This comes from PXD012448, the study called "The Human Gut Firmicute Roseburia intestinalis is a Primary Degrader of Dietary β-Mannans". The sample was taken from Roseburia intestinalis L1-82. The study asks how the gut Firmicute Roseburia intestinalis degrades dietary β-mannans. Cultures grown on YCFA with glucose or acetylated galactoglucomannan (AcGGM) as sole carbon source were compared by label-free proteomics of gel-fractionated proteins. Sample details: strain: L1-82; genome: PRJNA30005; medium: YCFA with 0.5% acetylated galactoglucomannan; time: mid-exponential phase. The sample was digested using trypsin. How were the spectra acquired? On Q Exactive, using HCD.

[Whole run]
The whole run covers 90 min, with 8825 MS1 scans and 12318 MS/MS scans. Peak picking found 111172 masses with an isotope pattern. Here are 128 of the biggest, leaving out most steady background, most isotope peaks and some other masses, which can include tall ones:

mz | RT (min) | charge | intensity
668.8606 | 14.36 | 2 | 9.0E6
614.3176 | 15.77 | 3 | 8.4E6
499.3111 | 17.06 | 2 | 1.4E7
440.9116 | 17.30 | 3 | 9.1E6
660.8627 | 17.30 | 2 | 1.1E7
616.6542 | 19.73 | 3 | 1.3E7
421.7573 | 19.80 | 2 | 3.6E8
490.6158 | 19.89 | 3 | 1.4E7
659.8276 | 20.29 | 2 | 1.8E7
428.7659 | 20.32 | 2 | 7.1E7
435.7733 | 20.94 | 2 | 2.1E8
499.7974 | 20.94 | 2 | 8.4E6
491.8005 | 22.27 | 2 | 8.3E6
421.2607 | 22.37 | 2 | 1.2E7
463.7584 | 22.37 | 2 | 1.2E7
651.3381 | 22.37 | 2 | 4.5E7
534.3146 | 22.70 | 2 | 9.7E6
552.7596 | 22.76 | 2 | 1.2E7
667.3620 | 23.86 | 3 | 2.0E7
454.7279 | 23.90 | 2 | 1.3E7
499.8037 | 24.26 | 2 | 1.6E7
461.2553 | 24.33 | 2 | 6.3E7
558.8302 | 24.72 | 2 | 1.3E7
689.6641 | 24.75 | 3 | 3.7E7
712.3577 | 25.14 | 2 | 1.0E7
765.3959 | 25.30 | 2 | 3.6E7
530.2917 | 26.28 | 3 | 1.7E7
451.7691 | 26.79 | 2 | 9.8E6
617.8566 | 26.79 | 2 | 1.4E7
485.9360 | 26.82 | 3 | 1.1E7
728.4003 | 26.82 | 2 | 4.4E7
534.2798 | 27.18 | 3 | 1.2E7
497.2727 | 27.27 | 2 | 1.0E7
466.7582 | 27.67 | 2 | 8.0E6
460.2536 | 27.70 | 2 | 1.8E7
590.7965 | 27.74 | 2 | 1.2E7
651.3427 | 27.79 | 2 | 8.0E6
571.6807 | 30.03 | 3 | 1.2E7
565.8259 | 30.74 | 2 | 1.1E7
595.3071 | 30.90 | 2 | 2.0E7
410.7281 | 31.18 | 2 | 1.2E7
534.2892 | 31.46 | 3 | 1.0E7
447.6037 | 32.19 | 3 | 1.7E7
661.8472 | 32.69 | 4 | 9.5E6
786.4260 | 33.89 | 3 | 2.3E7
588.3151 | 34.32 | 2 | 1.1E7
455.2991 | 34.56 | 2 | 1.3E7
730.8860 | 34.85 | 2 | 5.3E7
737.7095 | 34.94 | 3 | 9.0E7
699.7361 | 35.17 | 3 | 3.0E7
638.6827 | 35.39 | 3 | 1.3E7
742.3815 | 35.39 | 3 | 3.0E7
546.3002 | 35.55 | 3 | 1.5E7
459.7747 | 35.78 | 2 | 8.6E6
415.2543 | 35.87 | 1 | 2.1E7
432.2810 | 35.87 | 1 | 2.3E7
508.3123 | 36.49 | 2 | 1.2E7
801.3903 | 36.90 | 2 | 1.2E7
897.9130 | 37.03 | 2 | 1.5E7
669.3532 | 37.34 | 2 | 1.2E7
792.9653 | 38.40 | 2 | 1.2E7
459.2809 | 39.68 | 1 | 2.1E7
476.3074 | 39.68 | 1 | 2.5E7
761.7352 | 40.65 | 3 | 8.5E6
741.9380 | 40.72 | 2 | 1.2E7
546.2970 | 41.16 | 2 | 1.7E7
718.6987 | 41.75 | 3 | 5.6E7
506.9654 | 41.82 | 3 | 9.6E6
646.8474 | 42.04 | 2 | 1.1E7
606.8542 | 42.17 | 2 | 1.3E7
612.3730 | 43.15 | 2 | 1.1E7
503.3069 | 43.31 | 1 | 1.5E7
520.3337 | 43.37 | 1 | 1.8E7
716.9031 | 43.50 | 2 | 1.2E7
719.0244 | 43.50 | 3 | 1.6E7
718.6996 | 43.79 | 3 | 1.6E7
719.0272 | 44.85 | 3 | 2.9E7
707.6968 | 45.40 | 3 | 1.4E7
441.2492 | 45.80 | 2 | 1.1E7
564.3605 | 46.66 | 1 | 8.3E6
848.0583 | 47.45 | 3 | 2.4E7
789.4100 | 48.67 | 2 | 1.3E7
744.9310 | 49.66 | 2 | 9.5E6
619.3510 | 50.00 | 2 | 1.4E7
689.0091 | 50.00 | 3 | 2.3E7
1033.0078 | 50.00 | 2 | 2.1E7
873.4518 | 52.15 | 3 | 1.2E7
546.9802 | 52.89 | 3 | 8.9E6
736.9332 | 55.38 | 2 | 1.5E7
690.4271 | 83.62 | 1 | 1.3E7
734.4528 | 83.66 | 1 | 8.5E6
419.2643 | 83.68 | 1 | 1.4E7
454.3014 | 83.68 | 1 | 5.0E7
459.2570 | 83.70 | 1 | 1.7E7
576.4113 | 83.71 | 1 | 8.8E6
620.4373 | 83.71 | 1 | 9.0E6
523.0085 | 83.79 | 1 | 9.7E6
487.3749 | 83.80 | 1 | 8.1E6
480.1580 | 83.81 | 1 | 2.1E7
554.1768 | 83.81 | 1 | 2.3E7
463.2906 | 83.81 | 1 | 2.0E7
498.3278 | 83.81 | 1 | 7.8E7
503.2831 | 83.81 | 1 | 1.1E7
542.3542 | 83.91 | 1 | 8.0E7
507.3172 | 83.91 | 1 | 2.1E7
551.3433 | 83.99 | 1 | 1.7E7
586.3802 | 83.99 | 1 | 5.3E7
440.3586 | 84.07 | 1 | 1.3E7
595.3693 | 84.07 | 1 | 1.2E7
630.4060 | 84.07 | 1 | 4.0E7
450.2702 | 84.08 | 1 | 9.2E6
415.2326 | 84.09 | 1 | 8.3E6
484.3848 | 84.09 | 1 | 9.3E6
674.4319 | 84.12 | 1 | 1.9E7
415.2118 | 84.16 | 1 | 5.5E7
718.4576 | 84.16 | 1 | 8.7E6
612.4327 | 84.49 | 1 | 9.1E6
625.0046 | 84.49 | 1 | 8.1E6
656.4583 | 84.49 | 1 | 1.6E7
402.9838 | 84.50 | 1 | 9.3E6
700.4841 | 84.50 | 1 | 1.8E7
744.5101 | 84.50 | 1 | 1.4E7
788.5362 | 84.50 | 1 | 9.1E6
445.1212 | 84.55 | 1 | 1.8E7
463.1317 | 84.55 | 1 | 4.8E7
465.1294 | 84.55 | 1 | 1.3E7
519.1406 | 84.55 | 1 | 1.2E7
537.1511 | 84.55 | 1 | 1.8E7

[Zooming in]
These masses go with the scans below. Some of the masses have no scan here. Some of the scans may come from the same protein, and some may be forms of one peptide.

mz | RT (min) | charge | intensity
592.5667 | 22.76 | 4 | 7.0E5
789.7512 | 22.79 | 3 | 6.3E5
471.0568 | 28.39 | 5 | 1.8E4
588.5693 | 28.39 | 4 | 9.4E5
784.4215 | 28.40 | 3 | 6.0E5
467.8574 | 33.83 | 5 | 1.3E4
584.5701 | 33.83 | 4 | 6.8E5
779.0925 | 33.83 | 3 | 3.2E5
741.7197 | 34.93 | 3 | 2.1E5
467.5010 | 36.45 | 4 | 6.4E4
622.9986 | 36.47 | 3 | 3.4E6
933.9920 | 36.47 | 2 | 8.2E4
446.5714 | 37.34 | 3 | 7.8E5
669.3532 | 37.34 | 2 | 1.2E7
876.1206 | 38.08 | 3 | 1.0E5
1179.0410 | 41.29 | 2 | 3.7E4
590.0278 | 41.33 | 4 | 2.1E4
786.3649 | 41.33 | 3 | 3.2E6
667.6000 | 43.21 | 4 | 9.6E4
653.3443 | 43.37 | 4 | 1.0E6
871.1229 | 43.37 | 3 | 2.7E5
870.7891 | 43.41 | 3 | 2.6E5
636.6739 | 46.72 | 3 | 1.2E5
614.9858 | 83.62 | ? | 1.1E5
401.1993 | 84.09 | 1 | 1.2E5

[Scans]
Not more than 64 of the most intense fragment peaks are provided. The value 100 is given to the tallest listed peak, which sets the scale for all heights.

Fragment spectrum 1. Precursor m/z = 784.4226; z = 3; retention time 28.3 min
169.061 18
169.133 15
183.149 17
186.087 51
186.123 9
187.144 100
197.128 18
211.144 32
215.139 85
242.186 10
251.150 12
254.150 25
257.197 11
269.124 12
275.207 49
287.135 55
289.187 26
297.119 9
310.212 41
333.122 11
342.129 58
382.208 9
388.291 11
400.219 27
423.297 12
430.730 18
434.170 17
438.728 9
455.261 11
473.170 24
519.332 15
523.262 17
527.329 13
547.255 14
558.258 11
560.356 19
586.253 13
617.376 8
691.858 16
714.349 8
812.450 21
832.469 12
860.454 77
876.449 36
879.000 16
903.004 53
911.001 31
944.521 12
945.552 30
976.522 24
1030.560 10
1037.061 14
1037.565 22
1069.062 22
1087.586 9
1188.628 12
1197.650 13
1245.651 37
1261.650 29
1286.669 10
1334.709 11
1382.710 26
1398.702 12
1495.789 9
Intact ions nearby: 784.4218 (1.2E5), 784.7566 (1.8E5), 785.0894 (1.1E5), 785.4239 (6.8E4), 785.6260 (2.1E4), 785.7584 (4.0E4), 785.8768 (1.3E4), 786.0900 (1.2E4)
Peak labels: 275.207 is y2; 388.291 is y3; 519.332 is y4; 382.208 is y6²⁺; 860.454 is y7; 430.730 is y7²⁺; 1030.560 is y9; 1188.628 is y11; 1245.651 is y12; 1382.710 is y13; 691.858 is y13²⁺; 1495.789 is y14; 903.004 is y17²⁺; 976.522 is y18²⁺; 1069.062 is y20²⁺; 215.139 is b2; 400.219 is b4; 547.255 is b5; 257.197 is y2-H2O; 944.521 is y18-CH4SO²⁺; 1037.061 is y20-CH4SO²⁺; 197.128 is b2-H2O; 254.150 is b3-H2O; 187.144 is a2; 183.149 is internal PL-CO; 186.087 is internal GQ; 211.144 is internal PL; 242.186 is internal IK; 251.150 is internal LH; 269.124 is internal TGQ-H2O; 287.135 is internal TGQ; 310.212 is internal PLV; 333.122 is internal GQM[Oxidation]; 342.129 is internal PED; 423.297 is internal PLVL; 434.170 is internal TGQM[Oxidation]; 473.170 is internal PEDM; 560.356 is internal PLVLH; 586.253 is internal PEDMI; 617.376 is internal PLVLHG; 714.349 is internal PEDMIK; 1037.565 is y20-CH4SO²⁺+i
Best hit: LTGQM[Oxidation]PLVLHGGTGIPEDMIKK (prob. 0.99)

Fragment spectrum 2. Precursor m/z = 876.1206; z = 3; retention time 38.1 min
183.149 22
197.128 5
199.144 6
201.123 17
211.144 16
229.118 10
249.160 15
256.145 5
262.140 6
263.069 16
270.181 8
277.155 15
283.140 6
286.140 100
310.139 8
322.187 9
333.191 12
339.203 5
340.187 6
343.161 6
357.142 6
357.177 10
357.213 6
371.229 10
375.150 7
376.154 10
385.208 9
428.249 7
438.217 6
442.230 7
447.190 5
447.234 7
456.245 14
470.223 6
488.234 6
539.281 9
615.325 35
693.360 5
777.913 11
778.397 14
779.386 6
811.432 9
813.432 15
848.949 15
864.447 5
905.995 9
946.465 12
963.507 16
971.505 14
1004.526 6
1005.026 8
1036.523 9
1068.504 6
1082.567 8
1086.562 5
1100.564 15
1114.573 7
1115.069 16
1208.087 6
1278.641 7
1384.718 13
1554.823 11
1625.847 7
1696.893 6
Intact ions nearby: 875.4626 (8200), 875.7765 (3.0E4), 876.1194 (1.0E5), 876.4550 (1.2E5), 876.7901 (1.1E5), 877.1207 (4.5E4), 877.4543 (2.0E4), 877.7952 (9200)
Peak labels: 333.191 is y2; 447.234 is y3; 615.325 is y5; 963.507 is y8; 1100.564 is y9; 1384.718 is y12; 1554.823 is y14; 777.913 is y14²⁺; 1625.847 is y15; 813.432 is y15²⁺; 1696.893 is y16; 848.949 is y16²⁺; 1036.523 is y19²⁺; 1114.573 is y21²⁺; 286.140 is b3; 456.245 is b5; 1004.526 is y19-CH4SO²⁺; 1082.567 is y21-CH4SO²⁺; 428.249 is a5; 201.123 is internal DL-CO; 229.118 is internal DL; 263.069 is internal DM[Oxidation]; 270.181 is internal LGV; 283.140 is internal PAN; 357.177 is internal ADLG; 376.154 is internal DM[Oxidation]L; 385.208 is internal DLGV; 447.190 is internal DM[Oxidation]LA; 1005.026 is y19-CH4SO²⁺+i; 1115.069 is y21²⁺+i
Best hit: VADLGVDM[Oxidation]LAAGIGNIHGKYPANWK (prob. 0.99)

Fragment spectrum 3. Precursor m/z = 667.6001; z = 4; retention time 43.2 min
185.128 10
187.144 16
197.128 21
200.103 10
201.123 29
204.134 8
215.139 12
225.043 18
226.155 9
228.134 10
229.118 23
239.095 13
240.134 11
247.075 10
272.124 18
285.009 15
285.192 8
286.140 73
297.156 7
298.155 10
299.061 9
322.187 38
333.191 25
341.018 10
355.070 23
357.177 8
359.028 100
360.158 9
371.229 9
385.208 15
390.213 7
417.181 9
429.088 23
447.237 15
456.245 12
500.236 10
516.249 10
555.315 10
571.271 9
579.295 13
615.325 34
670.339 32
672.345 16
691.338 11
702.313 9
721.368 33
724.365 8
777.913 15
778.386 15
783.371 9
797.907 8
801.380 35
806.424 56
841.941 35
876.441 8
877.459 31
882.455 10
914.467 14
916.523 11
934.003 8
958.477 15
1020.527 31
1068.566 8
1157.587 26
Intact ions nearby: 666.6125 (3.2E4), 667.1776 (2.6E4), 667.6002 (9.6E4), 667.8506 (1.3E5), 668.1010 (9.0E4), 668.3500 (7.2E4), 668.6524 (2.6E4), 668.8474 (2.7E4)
Against scan 2, this peptide measures about 41.03 Da heavier. Shared peaks include that scan's b3, b5, y2, y3 and y5.
Peak labels: 333.191 is y2; 447.237 is y3; 615.325 is y5; 778.386 is y6; 1020.527 is y8; 1157.587 is y9; 579.295 is y9²⁺; 721.368 is y12²⁺; 777.913 is y13²⁺; 806.424 is y14²⁺; 841.941 is y15²⁺; 877.459 is y16²⁺; 934.003 is y17²⁺; 286.140 is b3; 456.245 is b5; 555.315 is b6; 670.339 is b7; 801.380 is b8; 914.467 is b9; 797.907 is y14-NH3²⁺; 783.371 is b8-H2O; 185.128 is internal LA; 200.103 is internal AAG; 201.123 is internal DL-CO; 228.134 is internal NI; 229.118 is internal DL; 247.075 is internal DM; 272.124 is internal GVD; 357.177 is internal ADLG; 360.158 is internal DML; 385.208 is internal DLGV
Best hit: VADLGVDMLAAGIGNIHGK[Carbamidomethyl]YPANWK (prob. 0.70); something unlisted (prob. 0.30)

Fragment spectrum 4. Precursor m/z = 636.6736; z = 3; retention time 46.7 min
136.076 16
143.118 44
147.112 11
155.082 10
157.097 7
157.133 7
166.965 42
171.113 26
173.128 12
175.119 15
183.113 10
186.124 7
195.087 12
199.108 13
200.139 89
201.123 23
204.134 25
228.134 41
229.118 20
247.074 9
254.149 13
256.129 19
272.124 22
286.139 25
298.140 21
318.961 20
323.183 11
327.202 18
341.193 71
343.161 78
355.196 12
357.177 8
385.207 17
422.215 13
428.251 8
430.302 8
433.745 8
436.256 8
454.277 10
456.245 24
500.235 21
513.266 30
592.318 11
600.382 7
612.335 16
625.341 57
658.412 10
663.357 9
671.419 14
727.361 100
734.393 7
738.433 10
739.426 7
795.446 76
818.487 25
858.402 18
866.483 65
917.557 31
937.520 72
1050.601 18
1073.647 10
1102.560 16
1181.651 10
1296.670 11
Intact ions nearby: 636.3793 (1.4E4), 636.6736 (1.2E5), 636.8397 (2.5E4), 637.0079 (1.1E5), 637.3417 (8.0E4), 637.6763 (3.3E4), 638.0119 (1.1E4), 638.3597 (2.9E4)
Peak labels: 147.112 is y1; 204.134 is y2; 341.193 is y3; 454.277 is y4; 625.341 is y6; 795.446 is y8; 866.483 is y9; 433.745 is y9²⁺; 937.520 is y10; 1050.601 is y11; 1181.651 is y12; 1296.670 is y13; 157.097 is b1; 228.134 is b2; 343.161 is b3; 456.245 is b4; 513.266 is b5; 612.335 is b6; 727.361 is b7; 858.402 is b8; 186.124 is y2-H2O; 323.183 is y3-H2O; 200.139 is a2; 428.251 is a4; 143.118 is internal LG-CO; 171.113 is internal LG; 195.087 is internal HG; 201.123 is internal DL-CO; 229.118 is internal DL; 247.074 is internal DM; 272.124 is internal GVD; 286.139 is internal DLG; 357.177 is internal ADLG; 385.207 is internal DLGV; 422.215 is internal GNIH
Best hit: [Carbamidomethyl]-VADLGVDMLAAGIGNIHGK (prob. 0.90)

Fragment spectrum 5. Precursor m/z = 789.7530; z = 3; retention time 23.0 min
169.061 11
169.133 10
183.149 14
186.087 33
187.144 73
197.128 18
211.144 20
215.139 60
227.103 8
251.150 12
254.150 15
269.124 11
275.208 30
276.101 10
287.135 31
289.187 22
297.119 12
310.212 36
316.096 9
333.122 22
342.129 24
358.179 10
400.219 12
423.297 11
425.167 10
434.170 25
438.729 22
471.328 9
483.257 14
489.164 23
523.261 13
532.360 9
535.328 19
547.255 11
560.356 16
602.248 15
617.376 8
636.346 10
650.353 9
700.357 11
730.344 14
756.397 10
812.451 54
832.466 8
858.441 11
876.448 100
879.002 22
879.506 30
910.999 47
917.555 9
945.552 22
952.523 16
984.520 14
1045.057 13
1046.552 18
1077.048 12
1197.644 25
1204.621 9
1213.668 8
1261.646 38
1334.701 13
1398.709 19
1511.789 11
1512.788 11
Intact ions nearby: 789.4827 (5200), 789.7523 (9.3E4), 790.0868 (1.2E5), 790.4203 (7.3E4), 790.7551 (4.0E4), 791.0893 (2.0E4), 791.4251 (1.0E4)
Compared with scan 1, this peptide measures about 15.99 Da heavier. Shared peaks include scan 1's b2, b4, b5 and y2. Shifted by that mass, divided by the ion's charge: that scan's y4 to 535.328, y7 to 876.448, y7²⁺ to 438.729, y9 to 1046.552, y11 to 1204.621.
Peak labels: 275.208 is y2; 535.328 is y4; 650.353 is y5; 876.448 is y7; 438.729 is y7²⁺; 1046.552 is y9; 1204.621 is y11; 1261.646 is y12; 1398.709 is y13; 1511.789 is y14; 756.397 is y14²⁺; 910.999 is y17²⁺; 984.520 is y18²⁺; 1077.048 is y20²⁺; 215.139 is b2; 400.219 is b4; 547.255 is b5; 471.328 is y4-CH4SO; 812.451 is y7-CH4SO; 858.441 is y7-H2O; 1197.644 is y12-CH4SO; 1334.701 is y13-CH4SO; 879.002 is y17-CH4SO²⁺; 1045.057 is y20-CH4SO²⁺; 197.128 is b2-H2O; 254.150 is b3-H2O; 483.257 is b5-CH4SO; 952.523 is b9-NH3; 187.144 is a2; 183.149 is internal PL-CO; 186.087 is internal GQ; 211.144 is internal PL; 227.103 is internal PE; 251.150 is internal LH; 269.124 is internal TGQ-H2O; 276.101 is internal QM[Oxidation]; 287.135 is internal TGQ; 310.212 is internal PLV; 333.122 is internal GQM[Oxidation]; 342.129 is internal PED; 358.179 is internal M[Oxidation]PL; 423.297 is internal PLVL; 434.170 is internal TGQM[Oxidation]; 489.164 is internal PEDM[Oxidation]; 560.356 is internal PLVLH; 602.248 is internal PEDM[Oxidation]I; 617.376 is internal PLVLHG; 730.344 is internal PEDM[Oxidation]IK; 879.506 is y17-CH4SO²⁺+i; 1512.788 is y14+i
Best hit: LTGQM[Oxidation]PLVLHGGTGIPEDM[Oxidation]IKK (prob. 0.99)

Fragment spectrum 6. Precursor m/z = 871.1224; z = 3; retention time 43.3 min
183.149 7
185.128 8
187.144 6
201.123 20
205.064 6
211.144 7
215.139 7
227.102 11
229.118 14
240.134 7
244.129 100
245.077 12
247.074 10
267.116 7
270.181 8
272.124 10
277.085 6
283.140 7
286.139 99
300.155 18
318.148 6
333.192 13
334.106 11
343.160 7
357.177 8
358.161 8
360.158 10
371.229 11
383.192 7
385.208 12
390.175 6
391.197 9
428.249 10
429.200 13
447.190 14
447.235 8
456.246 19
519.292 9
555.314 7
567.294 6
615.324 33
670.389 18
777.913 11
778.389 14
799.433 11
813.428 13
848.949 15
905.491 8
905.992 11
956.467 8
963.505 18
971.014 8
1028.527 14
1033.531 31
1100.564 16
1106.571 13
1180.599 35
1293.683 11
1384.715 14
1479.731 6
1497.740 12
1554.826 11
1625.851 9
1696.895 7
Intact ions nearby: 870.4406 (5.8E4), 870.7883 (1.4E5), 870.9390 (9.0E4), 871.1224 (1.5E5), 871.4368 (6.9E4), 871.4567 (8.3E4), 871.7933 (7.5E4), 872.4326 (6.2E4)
Peak labels: 333.192 is y2; 447.235 is y3; 615.324 is y5; 778.389 is y6; 963.505 is y8; 1100.564 is y9; 1384.715 is y12; 1554.826 is y14; 777.913 is y14²⁺; 1625.851 is y15; 813.428 is y15²⁺; 1696.895 is y16; 848.949 is y16²⁺; 905.491 is y17²⁺; 971.014 is y18²⁺; 1028.527 is y19²⁺; 1106.571 is y21²⁺; 286.139 is b3; 456.246 is b5; 555.314 is b6; 428.249 is a5; 270.181 is internal LGV; 272.124 is internal GVD; 283.140 is internal PAN; 300.155 is internal ADL; 357.177 is internal ADLG; 360.158 is internal DML; 385.208 is internal DLGV; 905.992 is y17²⁺+i
Best hit: VADLGVDMLAAGIGNIHGKYPANWK via the M+1 peak (prob. 0.99)

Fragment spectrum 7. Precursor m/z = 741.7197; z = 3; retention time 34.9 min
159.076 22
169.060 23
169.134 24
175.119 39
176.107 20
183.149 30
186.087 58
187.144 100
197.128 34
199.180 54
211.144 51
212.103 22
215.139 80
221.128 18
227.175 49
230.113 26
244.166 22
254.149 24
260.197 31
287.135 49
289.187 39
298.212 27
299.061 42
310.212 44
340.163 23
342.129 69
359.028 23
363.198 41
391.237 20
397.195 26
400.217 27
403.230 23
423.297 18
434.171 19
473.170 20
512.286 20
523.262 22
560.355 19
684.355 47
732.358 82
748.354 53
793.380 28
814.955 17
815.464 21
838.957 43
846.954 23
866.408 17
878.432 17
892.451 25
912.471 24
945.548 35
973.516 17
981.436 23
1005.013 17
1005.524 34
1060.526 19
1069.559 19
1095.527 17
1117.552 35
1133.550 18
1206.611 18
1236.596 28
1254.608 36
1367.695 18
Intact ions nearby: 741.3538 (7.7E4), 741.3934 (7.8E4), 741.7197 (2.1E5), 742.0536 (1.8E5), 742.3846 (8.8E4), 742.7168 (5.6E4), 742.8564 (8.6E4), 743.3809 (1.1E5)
Relative to scan 1, this peptide measures about 128.11 Da lighter. The peaks in common include scan 1's b2 and b4. Shifted by that mass: that scan's y7 to 732.358 (y6 here), y11 to 1060.526 (y10 here), y12 to 1117.552 (y11 here), y13 to 1254.608 (y12 here), y14 to 1367.695 (y13 here).
Peak labels: 260.197 is y2; 391.237 is y3; 732.358 is y6; 1060.526 is y10; 1117.552 is y11; 1254.608 is y12; 1367.695 is y13; 684.355 is y13²⁺; 838.957 is y16²⁺; 912.471 is y17²⁺; 1005.013 is y19²⁺; 215.139 is b2; 400.217 is b4; 1236.596 is y12-H2O; 197.128 is b2-H2O; 254.149 is b3-H2O; 187.144 is a2; 244.166 is a3; 287.135 is internal TGQ; 310.212 is internal PLV; 342.129 is internal PED; 423.297 is internal PLVL; 434.171 is internal TGQM[Oxidation]; 473.170 is internal PEDM; 560.355 is internal PLVLH; 1005.524 is y19²⁺+i
Best hit: LTGQM[Oxidation]PLVLHGGTGIPEDMIK (prob. 0.99)

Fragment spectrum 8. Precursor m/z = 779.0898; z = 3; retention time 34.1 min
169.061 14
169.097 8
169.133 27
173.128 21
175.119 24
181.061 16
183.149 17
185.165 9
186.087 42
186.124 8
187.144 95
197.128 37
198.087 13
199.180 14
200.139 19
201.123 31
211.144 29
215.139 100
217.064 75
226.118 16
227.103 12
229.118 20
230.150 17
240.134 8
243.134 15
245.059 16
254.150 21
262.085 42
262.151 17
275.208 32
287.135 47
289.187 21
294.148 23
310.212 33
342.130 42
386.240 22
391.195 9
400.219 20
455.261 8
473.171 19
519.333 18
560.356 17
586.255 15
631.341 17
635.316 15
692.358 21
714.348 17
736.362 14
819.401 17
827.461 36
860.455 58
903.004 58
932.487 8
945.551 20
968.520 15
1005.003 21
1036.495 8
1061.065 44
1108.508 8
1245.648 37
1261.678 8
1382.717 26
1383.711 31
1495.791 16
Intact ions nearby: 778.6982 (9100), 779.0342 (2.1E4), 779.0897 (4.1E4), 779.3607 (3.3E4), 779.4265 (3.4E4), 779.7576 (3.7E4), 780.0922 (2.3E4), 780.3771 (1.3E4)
Compared with scan 1, the neutral mass is about 16.00 Da lighter. The peaks in common include that scan's b4, y2, y4, y7, y12, y13, y14 and y17²⁺. Shifted by that mass, divided by the ion's charge: scan 1's y18²⁺ to 968.520, y20²⁺ to 1061.065.
Peak labels: 275.208 is y2; 519.333 is y4; 860.455 is y7; 1245.648 is y12; 1382.717 is y13; 1495.791 is y14; 903.004 is y17²⁺; 968.520 is y18²⁺; 1061.065 is y20²⁺; 215.139 is b2; 400.219 is b4; 197.128 is b2-H2O; 254.150 is b3-H2O; 187.144 is a2; 287.135 is internal TGQ; 310.212 is internal PLV; 342.130 is internal PED; 473.171 is internal PEDM; 560.356 is internal PLVLH; 586.255 is internal PEDMI; 714.348 is internal PEDMIK; 1383.711 is y13+i
Best hit: LTGQMPLVLHGGTGIPEDMIKK (prob. 0.90)

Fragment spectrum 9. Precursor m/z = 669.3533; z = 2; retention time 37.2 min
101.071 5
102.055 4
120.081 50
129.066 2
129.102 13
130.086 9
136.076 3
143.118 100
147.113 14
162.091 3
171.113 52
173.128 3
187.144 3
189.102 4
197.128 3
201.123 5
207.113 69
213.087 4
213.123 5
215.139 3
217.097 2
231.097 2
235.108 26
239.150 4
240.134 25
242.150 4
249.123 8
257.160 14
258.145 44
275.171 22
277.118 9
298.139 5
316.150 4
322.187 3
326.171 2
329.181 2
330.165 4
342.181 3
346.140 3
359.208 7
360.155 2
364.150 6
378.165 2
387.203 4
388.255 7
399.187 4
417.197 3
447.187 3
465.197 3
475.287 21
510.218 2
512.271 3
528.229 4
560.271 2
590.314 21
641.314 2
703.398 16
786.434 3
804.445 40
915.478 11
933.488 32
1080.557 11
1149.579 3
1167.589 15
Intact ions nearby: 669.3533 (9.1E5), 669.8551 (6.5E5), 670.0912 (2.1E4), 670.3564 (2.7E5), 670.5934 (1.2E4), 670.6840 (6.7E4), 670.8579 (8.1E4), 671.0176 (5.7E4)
Peak labels: 147.113 is y1; 275.171 is y2; 388.255 is y3; 475.287 is y4; 590.314 is y5; 703.398 is y6; 804.445 is y7; 933.488 is y8; 1080.557 is y9; 1167.589 is y10; 171.113 is b2; 258.145 is b3; 129.102 is y1-H2O; 130.086 is y1-NH3; 257.160 is y2-H2O; 786.434 is y7-H2O; 915.478 is y8-H2O; 1149.579 is y10-H2O; 240.134 is b3-H2O; 387.203 is b4-H2O; 143.118 is a2; 173.128 is internal LS-CO; 187.144 is internal TL-CO; 197.128 is internal TL-H2O; 201.123 is internal LS; 207.113 is internal SF-CO; 213.087 is internal ET-H2O; 215.139 is internal TL; 217.097 is internal SF-H2O; 231.097 is internal ET; 235.108 is internal SF; 242.150 is internal IQ; 249.123 is internal FE-CO; 277.118 is internal FE; 298.139 is internal LDS-H2O; 316.150 is internal LDS; 329.181 is internal SIQ; 330.165 is internal TLD; 346.140 is internal SFE-H2O; 360.155 is internal FET-H2O; 364.150 is internal SFE; 378.165 is internal FET; 417.197 is internal TLDS; 465.197 is internal SFET; 101.071 is Imm-Q; 102.055 is Imm-E; 120.081 is Imm-F
Best hit: GLSFETLDSIQK (prob. 0.99)

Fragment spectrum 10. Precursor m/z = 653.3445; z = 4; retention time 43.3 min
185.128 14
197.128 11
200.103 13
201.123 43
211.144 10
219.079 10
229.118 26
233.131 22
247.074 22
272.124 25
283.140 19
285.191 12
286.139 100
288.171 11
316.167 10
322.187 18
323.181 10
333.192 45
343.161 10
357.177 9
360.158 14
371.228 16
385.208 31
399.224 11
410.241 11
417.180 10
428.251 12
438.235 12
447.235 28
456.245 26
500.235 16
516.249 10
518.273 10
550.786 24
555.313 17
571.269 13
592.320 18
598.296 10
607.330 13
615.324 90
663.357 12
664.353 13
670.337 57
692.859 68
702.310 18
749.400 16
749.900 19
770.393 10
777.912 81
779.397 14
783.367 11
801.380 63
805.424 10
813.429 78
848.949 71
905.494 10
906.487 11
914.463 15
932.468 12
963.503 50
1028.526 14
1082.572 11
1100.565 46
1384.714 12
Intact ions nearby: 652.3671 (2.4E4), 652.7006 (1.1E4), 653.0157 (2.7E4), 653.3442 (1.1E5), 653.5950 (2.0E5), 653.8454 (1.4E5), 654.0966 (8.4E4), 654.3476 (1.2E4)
Compared with scan 2, the neutral mass is about 15.99 Da lighter. The peaks in common include scan 2's y3, y5, y8, y9, y12, y14²⁺, y15²⁺ and y16²⁺. Moved by the same mass, divided by the ion's charge: that scan's y19²⁺ to 1028.526.
Peak labels: 333.192 is y2; 447.235 is y3; 518.273 is y4; 615.324 is y5; 906.487 is y7; 963.503 is y8; 1100.565 is y9; 550.786 is y9²⁺; 607.330 is y10²⁺; 664.353 is y11²⁺; 1384.714 is y12; 692.859 is y12²⁺; 749.400 is y13²⁺; 777.912 is y14²⁺; 813.429 is y15²⁺; 848.949 is y16²⁺; 905.494 is y17²⁺; 1028.526 is y19²⁺; 286.139 is b3; 399.224 is b4; 456.245 is b5; 555.313 is b6; 670.337 is b7; 801.380 is b8; 914.463 is b9; 1082.572 is b22²⁺; 316.167 is y2-NH3; 598.296 is y5-NH3; 438.235 is b5-H2O; 783.367 is b8-H2O; 371.228 is a4; 428.251 is a5; 185.128 is internal LA; 200.103 is internal AAG; 201.123 is internal DL-CO; 219.079 is internal DM-CO; 229.118 is internal DL; 247.074 is internal DM; 272.124 is internal GVD; 283.140 is internal PAN; 323.181 is internal HGK; 357.177 is internal ADLG; 360.158 is internal DML; 385.208 is internal DLGV; 749.900 is y13²⁺+i
Best hit: VADLGVDMLAAGIGNIHGKYPANWK (prob. 0.99)

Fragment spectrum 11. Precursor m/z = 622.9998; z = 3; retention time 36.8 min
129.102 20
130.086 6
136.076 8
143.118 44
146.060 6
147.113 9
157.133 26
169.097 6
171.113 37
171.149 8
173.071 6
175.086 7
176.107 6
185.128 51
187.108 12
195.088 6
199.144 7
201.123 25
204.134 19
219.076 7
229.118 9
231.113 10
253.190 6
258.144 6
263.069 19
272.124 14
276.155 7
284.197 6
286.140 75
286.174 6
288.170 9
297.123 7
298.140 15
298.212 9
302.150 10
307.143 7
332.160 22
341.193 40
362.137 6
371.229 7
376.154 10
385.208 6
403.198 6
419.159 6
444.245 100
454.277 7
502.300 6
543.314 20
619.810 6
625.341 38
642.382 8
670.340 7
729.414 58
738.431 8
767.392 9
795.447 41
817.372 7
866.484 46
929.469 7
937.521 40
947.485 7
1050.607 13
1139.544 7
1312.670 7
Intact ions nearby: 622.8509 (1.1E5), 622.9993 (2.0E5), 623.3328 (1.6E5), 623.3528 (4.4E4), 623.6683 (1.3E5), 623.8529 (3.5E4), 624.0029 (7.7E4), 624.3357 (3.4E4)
Compared with scan 4, the neutral mass is about 41.02 Da lighter. The peaks in common include scan 4's y2, y3, y4, y6, y8, y9, y10 and y11. Moved by the same mass: scan 4's b8 to 817.372.
Peak labels: 147.113 is y1; 204.134 is y2; 341.193 is y3; 454.277 is y4; 625.341 is y6; 738.431 is y7; 795.447 is y8; 866.484 is y9; 937.521 is y10; 1050.607 is y11; 1312.670 is y13; 171.113 is b2; 286.140 is b3; 670.340 is b7; 817.372 is b8; 129.102 is y1-H2O; 130.086 is y1-NH3; 187.108 is y2-NH3; 143.118 is a2; 258.144 is a3; 157.133 is internal LA-CO; 185.128 is internal LA; 195.088 is internal HG; 201.123 is internal DL-CO; 229.118 is internal DL; 263.069 is internal DM[Oxidation]; 272.124 is internal GVD; 362.137 is internal VDM[Oxidation]; 376.154 is internal DM[Oxidation]L; 385.208 is internal DLGV; 403.198 is internal M[Oxidation]LAA; 419.159 is internal GVDM[Oxidation]
Best hit: VADLGVDM[Oxidation]LAAGIGNIHGK (prob. 0.99)

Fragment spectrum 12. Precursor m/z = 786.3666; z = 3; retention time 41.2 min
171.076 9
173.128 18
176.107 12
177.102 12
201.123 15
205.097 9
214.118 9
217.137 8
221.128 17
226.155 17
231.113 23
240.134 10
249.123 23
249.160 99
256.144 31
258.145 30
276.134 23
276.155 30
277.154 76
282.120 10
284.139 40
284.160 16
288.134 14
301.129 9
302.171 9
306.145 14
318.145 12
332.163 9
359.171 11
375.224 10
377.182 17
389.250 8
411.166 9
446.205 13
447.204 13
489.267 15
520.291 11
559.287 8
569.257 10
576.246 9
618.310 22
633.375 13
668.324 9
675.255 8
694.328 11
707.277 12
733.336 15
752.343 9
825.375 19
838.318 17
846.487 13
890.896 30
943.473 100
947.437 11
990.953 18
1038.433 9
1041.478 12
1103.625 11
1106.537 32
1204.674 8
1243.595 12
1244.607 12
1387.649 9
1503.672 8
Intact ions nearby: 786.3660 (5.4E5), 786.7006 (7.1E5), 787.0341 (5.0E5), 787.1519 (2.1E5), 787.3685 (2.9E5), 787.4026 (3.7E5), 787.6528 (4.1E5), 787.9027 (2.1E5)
Peak labels: 276.155 is y2; 375.224 is y3; 489.267 is y4; 618.310 is y5; 733.336 is y6; 943.473 is y8; 1106.537 is y9; 1243.595 is y10; 1387.649 is y12; 694.328 is y12²⁺; 825.375 is y14²⁺; 890.896 is y15²⁺; 947.437 is y16²⁺; 990.953 is y17²⁺; 276.134 is b3; 377.182 is b4; 258.145 is y2-H2O; 359.171 is b4-H2O; 446.205 is b5-H2O; 559.287 is b6-H2O; 282.120 is internal GSH; 284.160 is internal TSI-H2O; 288.134 is internal GFT-H2O; 302.171 is internal TSI; 306.145 is internal GFT; 332.163 is internal SIM; 569.257 is internal PIDEN; 668.324 is internal PIDENV; 1244.607 is y10+i
Best hit: AGFTSIMFDGSHYPIDENVEK (prob. 0.99)
Apparently also in the isolation window: LYVPWYESPKPEFTGM[Oxidation]TGTVNVLMNKK (4+), giving 277.154 is b2; 389.250 is y3; 520.291 is y4; 633.375 is y5; 846.487 is y7; 1103.625 is y10; 1204.674 is y11

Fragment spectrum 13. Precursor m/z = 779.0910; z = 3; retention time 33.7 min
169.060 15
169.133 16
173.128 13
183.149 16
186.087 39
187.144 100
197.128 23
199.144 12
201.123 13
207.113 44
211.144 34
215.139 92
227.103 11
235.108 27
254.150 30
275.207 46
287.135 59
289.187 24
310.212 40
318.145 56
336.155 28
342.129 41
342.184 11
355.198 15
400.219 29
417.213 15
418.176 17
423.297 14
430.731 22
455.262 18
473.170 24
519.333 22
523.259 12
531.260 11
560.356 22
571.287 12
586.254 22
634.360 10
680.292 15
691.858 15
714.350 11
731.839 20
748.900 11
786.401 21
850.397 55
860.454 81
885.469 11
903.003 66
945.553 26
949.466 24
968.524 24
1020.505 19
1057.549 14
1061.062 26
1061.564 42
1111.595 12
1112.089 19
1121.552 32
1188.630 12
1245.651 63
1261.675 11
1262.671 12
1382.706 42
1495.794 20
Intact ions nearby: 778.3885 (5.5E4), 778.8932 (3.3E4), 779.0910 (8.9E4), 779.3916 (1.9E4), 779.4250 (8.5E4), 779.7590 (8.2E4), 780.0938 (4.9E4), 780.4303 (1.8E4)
Same precursor as scan 8 and at about the same time. Recurring here: that scan's y4, y7, y12, y13, y14, y17²⁺, y18²⁺ and y20²⁺.
Peak labels: 275.207 is y2; 519.333 is y4; 634.360 is y5; 860.454 is y7; 430.731 is y7²⁺; 1188.630 is y11; 1245.651 is y12; 1382.706 is y13; 691.858 is y13²⁺; 1495.794 is y14; 903.003 is y17²⁺; 968.524 is y18²⁺; 1061.062 is y20²⁺; 1111.595 is y21²⁺; 215.139 is b2; 400.219 is b4; 531.260 is b5; 197.128 is b2-H2O; 254.150 is b3-H2O; 187.144 is a2; 183.149 is internal PL-CO; 186.087 is internal GQ; 211.144 is internal PL; 227.103 is internal PE; 287.135 is internal TGQ; 310.212 is internal PLV; 342.129 is internal PED; 342.184 is internal MPL; 418.176 is internal TGQM; 423.297 is internal PLVL; 473.170 is internal PEDM; 560.356 is internal PLVLH; 586.254 is internal PEDMI; 714.350 is internal PEDMIK; 1061.564 is y20²⁺+i; 1112.089 is y21²⁺+i
Best hit: LTGQMPLVLHGGTGIPEDMIKK (prob. 0.99)

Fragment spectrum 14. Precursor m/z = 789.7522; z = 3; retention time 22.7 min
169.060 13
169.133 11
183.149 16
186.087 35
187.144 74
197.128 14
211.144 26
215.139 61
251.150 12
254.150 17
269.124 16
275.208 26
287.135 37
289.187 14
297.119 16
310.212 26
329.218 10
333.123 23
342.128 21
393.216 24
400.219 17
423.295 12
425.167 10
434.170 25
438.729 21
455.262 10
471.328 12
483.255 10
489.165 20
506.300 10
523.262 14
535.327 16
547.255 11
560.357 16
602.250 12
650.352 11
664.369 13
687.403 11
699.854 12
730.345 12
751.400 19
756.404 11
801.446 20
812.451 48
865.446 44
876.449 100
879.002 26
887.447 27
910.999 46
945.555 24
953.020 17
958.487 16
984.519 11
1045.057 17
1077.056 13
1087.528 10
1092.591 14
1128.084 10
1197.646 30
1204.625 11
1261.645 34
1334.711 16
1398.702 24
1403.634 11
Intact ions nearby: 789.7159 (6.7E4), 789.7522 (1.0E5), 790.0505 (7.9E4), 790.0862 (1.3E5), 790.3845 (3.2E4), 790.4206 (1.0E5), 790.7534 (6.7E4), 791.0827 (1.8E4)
Same precursor as scan 5 and at about the same time. Shared peaks include scan 5's y7²⁺, y11, y12, y13, y14²⁺, y17²⁺, y18²⁺ and y20²⁺.
Peak labels: 275.208 is y2; 535.327 is y4; 650.352 is y5; 876.449 is y7; 438.729 is y7²⁺; 1204.625 is y11; 1261.645 is y12; 1398.702 is y13; 699.854 is y13²⁺; 756.404 is y14²⁺; 910.999 is y17²⁺; 984.519 is y18²⁺; 1077.056 is y20²⁺; 215.139 is b2; 400.219 is b4; 547.255 is b5; 471.328 is y4-CH4SO; 812.451 is y7-CH4SO; 1197.646 is y12-CH4SO; 1334.711 is y13-CH4SO; 879.002 is y17-CH4SO²⁺; 1045.057 is y20-CH4SO²⁺; 197.128 is b2-H2O; 254.150 is b3-H2O; 483.255 is b5-CH4SO; 187.144 is a2; 269.124 is internal TGQ-H2O; 287.135 is internal TGQ; 310.212 is internal PLV; 333.123 is internal GQM[Oxidation]; 342.128 is internal PED; 423.295 is internal PLVL; 434.170 is internal TGQM[Oxidation]; 489.165 is internal PEDM[Oxidation]; 560.357 is internal PLVLH; 602.250 is internal PEDM[Oxidation]I; 730.345 is internal PEDM[Oxidation]IK
Best hit: LTGQM[Oxidation]PLVLHGGTGIPEDM[Oxidation]IKK (prob. 0.99)
Apparently also in the isolation window: GGEDSTKIVAESDNVNSSAIM[Oxidation]VK (3+), giving 393.216 is y3; 506.300 is y4; 664.369 is y6; 751.400 is y7; 865.446 is y8; 887.447 is b9; 958.487 is b10; 1087.528 is b11; 1403.634 is b14

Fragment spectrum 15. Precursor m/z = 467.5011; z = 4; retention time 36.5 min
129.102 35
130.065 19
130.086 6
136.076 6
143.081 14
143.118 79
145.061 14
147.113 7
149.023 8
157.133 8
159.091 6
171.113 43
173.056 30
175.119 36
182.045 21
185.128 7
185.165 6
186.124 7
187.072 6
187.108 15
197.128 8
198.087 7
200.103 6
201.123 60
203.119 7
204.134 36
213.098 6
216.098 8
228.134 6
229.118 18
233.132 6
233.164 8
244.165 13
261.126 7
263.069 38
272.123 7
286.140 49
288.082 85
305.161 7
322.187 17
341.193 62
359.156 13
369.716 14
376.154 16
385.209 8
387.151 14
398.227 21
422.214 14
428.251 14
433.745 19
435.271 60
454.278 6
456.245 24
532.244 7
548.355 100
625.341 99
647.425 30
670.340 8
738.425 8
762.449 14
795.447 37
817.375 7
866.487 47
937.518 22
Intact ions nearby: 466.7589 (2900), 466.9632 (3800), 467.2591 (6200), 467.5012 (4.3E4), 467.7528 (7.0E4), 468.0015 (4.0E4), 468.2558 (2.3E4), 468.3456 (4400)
The same neutral mass as scan 11, at another charge and at about the same time. The peaks in common include that scan's y2, y3, y4, y6, y7, y8, y9 and y10.
Peak labels: 147.113 is y1; 204.134 is y2; 341.193 is y3; 454.278 is y4; 625.341 is y6; 738.425 is y7; 369.716 is y7²⁺; 795.447 is y8; 398.227 is y8²⁺; 866.487 is y9; 433.745 is y9²⁺; 937.518 is y10; 171.113 is b2; 286.140 is b3; 456.245 is b5; 670.340 is b7; 817.375 is b8; 129.102 is y1-H2O; 130.086 is y1-NH3; 186.124 is y2-H2O; 187.108 is y2-NH3; 143.118 is a2; 428.251 is a5; 143.081 is internal AA; 157.133 is internal LA-CO; 185.128 is internal LA; 187.072 is internal AD; 200.103 is internal AAG; 201.123 is internal DL-CO; 228.134 is internal NI; 229.118 is internal DL; 233.132 is internal M[Oxidation]L-CO; 261.126 is internal M[Oxidation]L; 263.069 is internal DM[Oxidation]; 272.123 is internal GVD; 376.154 is internal DM[Oxidation]L; 385.209 is internal DLGV; 422.214 is internal GNIH
Best hit: VADLGVDM[Oxidation]LAAGIGNIHGK (prob. 0.99)

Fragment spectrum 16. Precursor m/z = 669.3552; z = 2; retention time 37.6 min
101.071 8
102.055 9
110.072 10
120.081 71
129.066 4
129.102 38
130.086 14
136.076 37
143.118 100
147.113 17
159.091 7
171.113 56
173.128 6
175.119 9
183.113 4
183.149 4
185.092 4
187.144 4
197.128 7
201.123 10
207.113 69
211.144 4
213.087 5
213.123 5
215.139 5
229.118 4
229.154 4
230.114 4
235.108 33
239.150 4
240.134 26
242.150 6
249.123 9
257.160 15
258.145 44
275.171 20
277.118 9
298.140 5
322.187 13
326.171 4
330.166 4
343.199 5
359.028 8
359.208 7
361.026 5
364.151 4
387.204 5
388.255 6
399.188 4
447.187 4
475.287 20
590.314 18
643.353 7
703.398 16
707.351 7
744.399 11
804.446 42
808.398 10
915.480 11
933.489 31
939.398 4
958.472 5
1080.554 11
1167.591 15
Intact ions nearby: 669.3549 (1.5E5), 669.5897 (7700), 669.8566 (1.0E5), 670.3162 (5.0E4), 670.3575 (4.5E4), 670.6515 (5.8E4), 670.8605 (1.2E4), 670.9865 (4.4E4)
Same precursor as scan 9 and at about the same time. Shared peaks include scan 9's y3, y4, y5, y6, y7, y8, y9 and y10.
Peak labels: 147.113 is y1; 275.171 is y2; 388.255 is y3; 475.287 is y4; 590.314 is y5; 703.398 is y6; 804.446 is y7; 933.489 is y8; 1080.554 is y9; 1167.591 is y10; 171.113 is b2; 258.145 is b3; 129.102 is y1-H2O; 130.086 is y1-NH3; 257.160 is y2-H2O; 343.199 is y6-H2O²⁺; 915.480 is y8-H2O; 240.134 is b3-H2O; 387.204 is b4-H2O; 143.118 is a2; 173.128 is internal LS-CO; 183.113 is internal LS-H2O; 187.144 is internal TL-CO; 197.128 is internal TL-H2O; 201.123 is internal LS; 207.113 is internal SF-CO; 215.139 is internal TL; 229.118 is internal LD; 235.108 is internal SF; 242.150 is internal IQ; 249.123 is internal FE-CO; 277.118 is internal FE; 330.166 is internal TLD; 364.151 is internal SFE; 101.071 is Imm-Q; 102.055 is Imm-E; 120.081 is Imm-F
Best hit: GLSFETLDSIQK (prob. 0.99)

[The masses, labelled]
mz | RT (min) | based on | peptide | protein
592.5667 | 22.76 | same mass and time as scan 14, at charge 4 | LTGQM[Oxidation]PLVLHGGTGIPEDM[Oxidation]IKK | fba
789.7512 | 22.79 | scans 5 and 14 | LTGQM[Oxidation]PLVLHGGTGIPEDM[Oxidation]IKK | fba
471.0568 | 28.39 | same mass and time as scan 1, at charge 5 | LTGQM[Oxidation]PLVLHGGTGIPEDMIKK | fba
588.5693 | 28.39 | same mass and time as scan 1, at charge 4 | LTGQM[Oxidation]PLVLHGGTGIPEDMIKK | fba
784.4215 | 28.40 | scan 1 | LTGQM[Oxidation]PLVLHGGTGIPEDMIKK | fba
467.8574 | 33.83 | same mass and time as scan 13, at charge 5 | LTGQMPLVLHGGTGIPEDMIKK | fba
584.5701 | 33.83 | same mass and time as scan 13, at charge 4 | LTGQMPLVLHGGTGIPEDMIKK | fba
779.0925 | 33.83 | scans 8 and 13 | LTGQMPLVLHGGTGIPEDMIKK | fba
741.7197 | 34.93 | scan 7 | LTGQM[Oxidation]PLVLHGGTGIPEDMIK | fba
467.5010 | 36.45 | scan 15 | VADLGVDM[Oxidation]LAAGIGNIHGK | fba
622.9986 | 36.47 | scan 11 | VADLGVDM[Oxidation]LAAGIGNIHGK | fba
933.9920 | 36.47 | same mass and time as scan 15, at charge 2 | VADLGVDM[Oxidation]LAAGIGNIHGK | fba
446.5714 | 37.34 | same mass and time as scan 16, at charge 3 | GLSFETLDSIQK | fba
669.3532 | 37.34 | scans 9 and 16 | GLSFETLDSIQK | fba
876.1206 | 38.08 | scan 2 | VADLGVDM[Oxidation]LAAGIGNIHGKYPANWK | fba
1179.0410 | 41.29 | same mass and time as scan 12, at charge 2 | AGFTSIMFDGSHYPIDENVEK | fba
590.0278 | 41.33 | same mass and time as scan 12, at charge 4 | AGFTSIMFDGSHYPIDENVEK | fba
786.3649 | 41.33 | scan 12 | AGFTSIMFDGSHYPIDENVEK | fba
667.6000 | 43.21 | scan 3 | VADLGVDMLAAGIGNIHGK[Carbamidomethyl]YPANWK (uncertain) | fba, if the peptide is right
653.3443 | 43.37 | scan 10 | VADLGVDMLAAGIGNIHGKYPANWK | fba
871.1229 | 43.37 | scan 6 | VADLGVDMLAAGIGNIHGKYPANWK via the M+1 peak | fba
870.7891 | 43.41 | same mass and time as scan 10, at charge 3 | VADLGVDMLAAGIGNIHGKYPANWK | fba
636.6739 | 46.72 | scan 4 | [Carbamidomethyl]-VADLGVDMLAAGIGNIHGK | fba
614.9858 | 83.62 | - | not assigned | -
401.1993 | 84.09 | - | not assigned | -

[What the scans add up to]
- Scans 1, 2, 4, 5, 6, 7, 8, 9, 10, 11, 12, 13, 14, 15 and 16: 6 peptides of Fructose-1,6-bisphosphate aldolase, class II (fba, C7G5D8). These scans cover residues 97-117 and 161-219 of its 288 residues. Scan 3 may belong here too.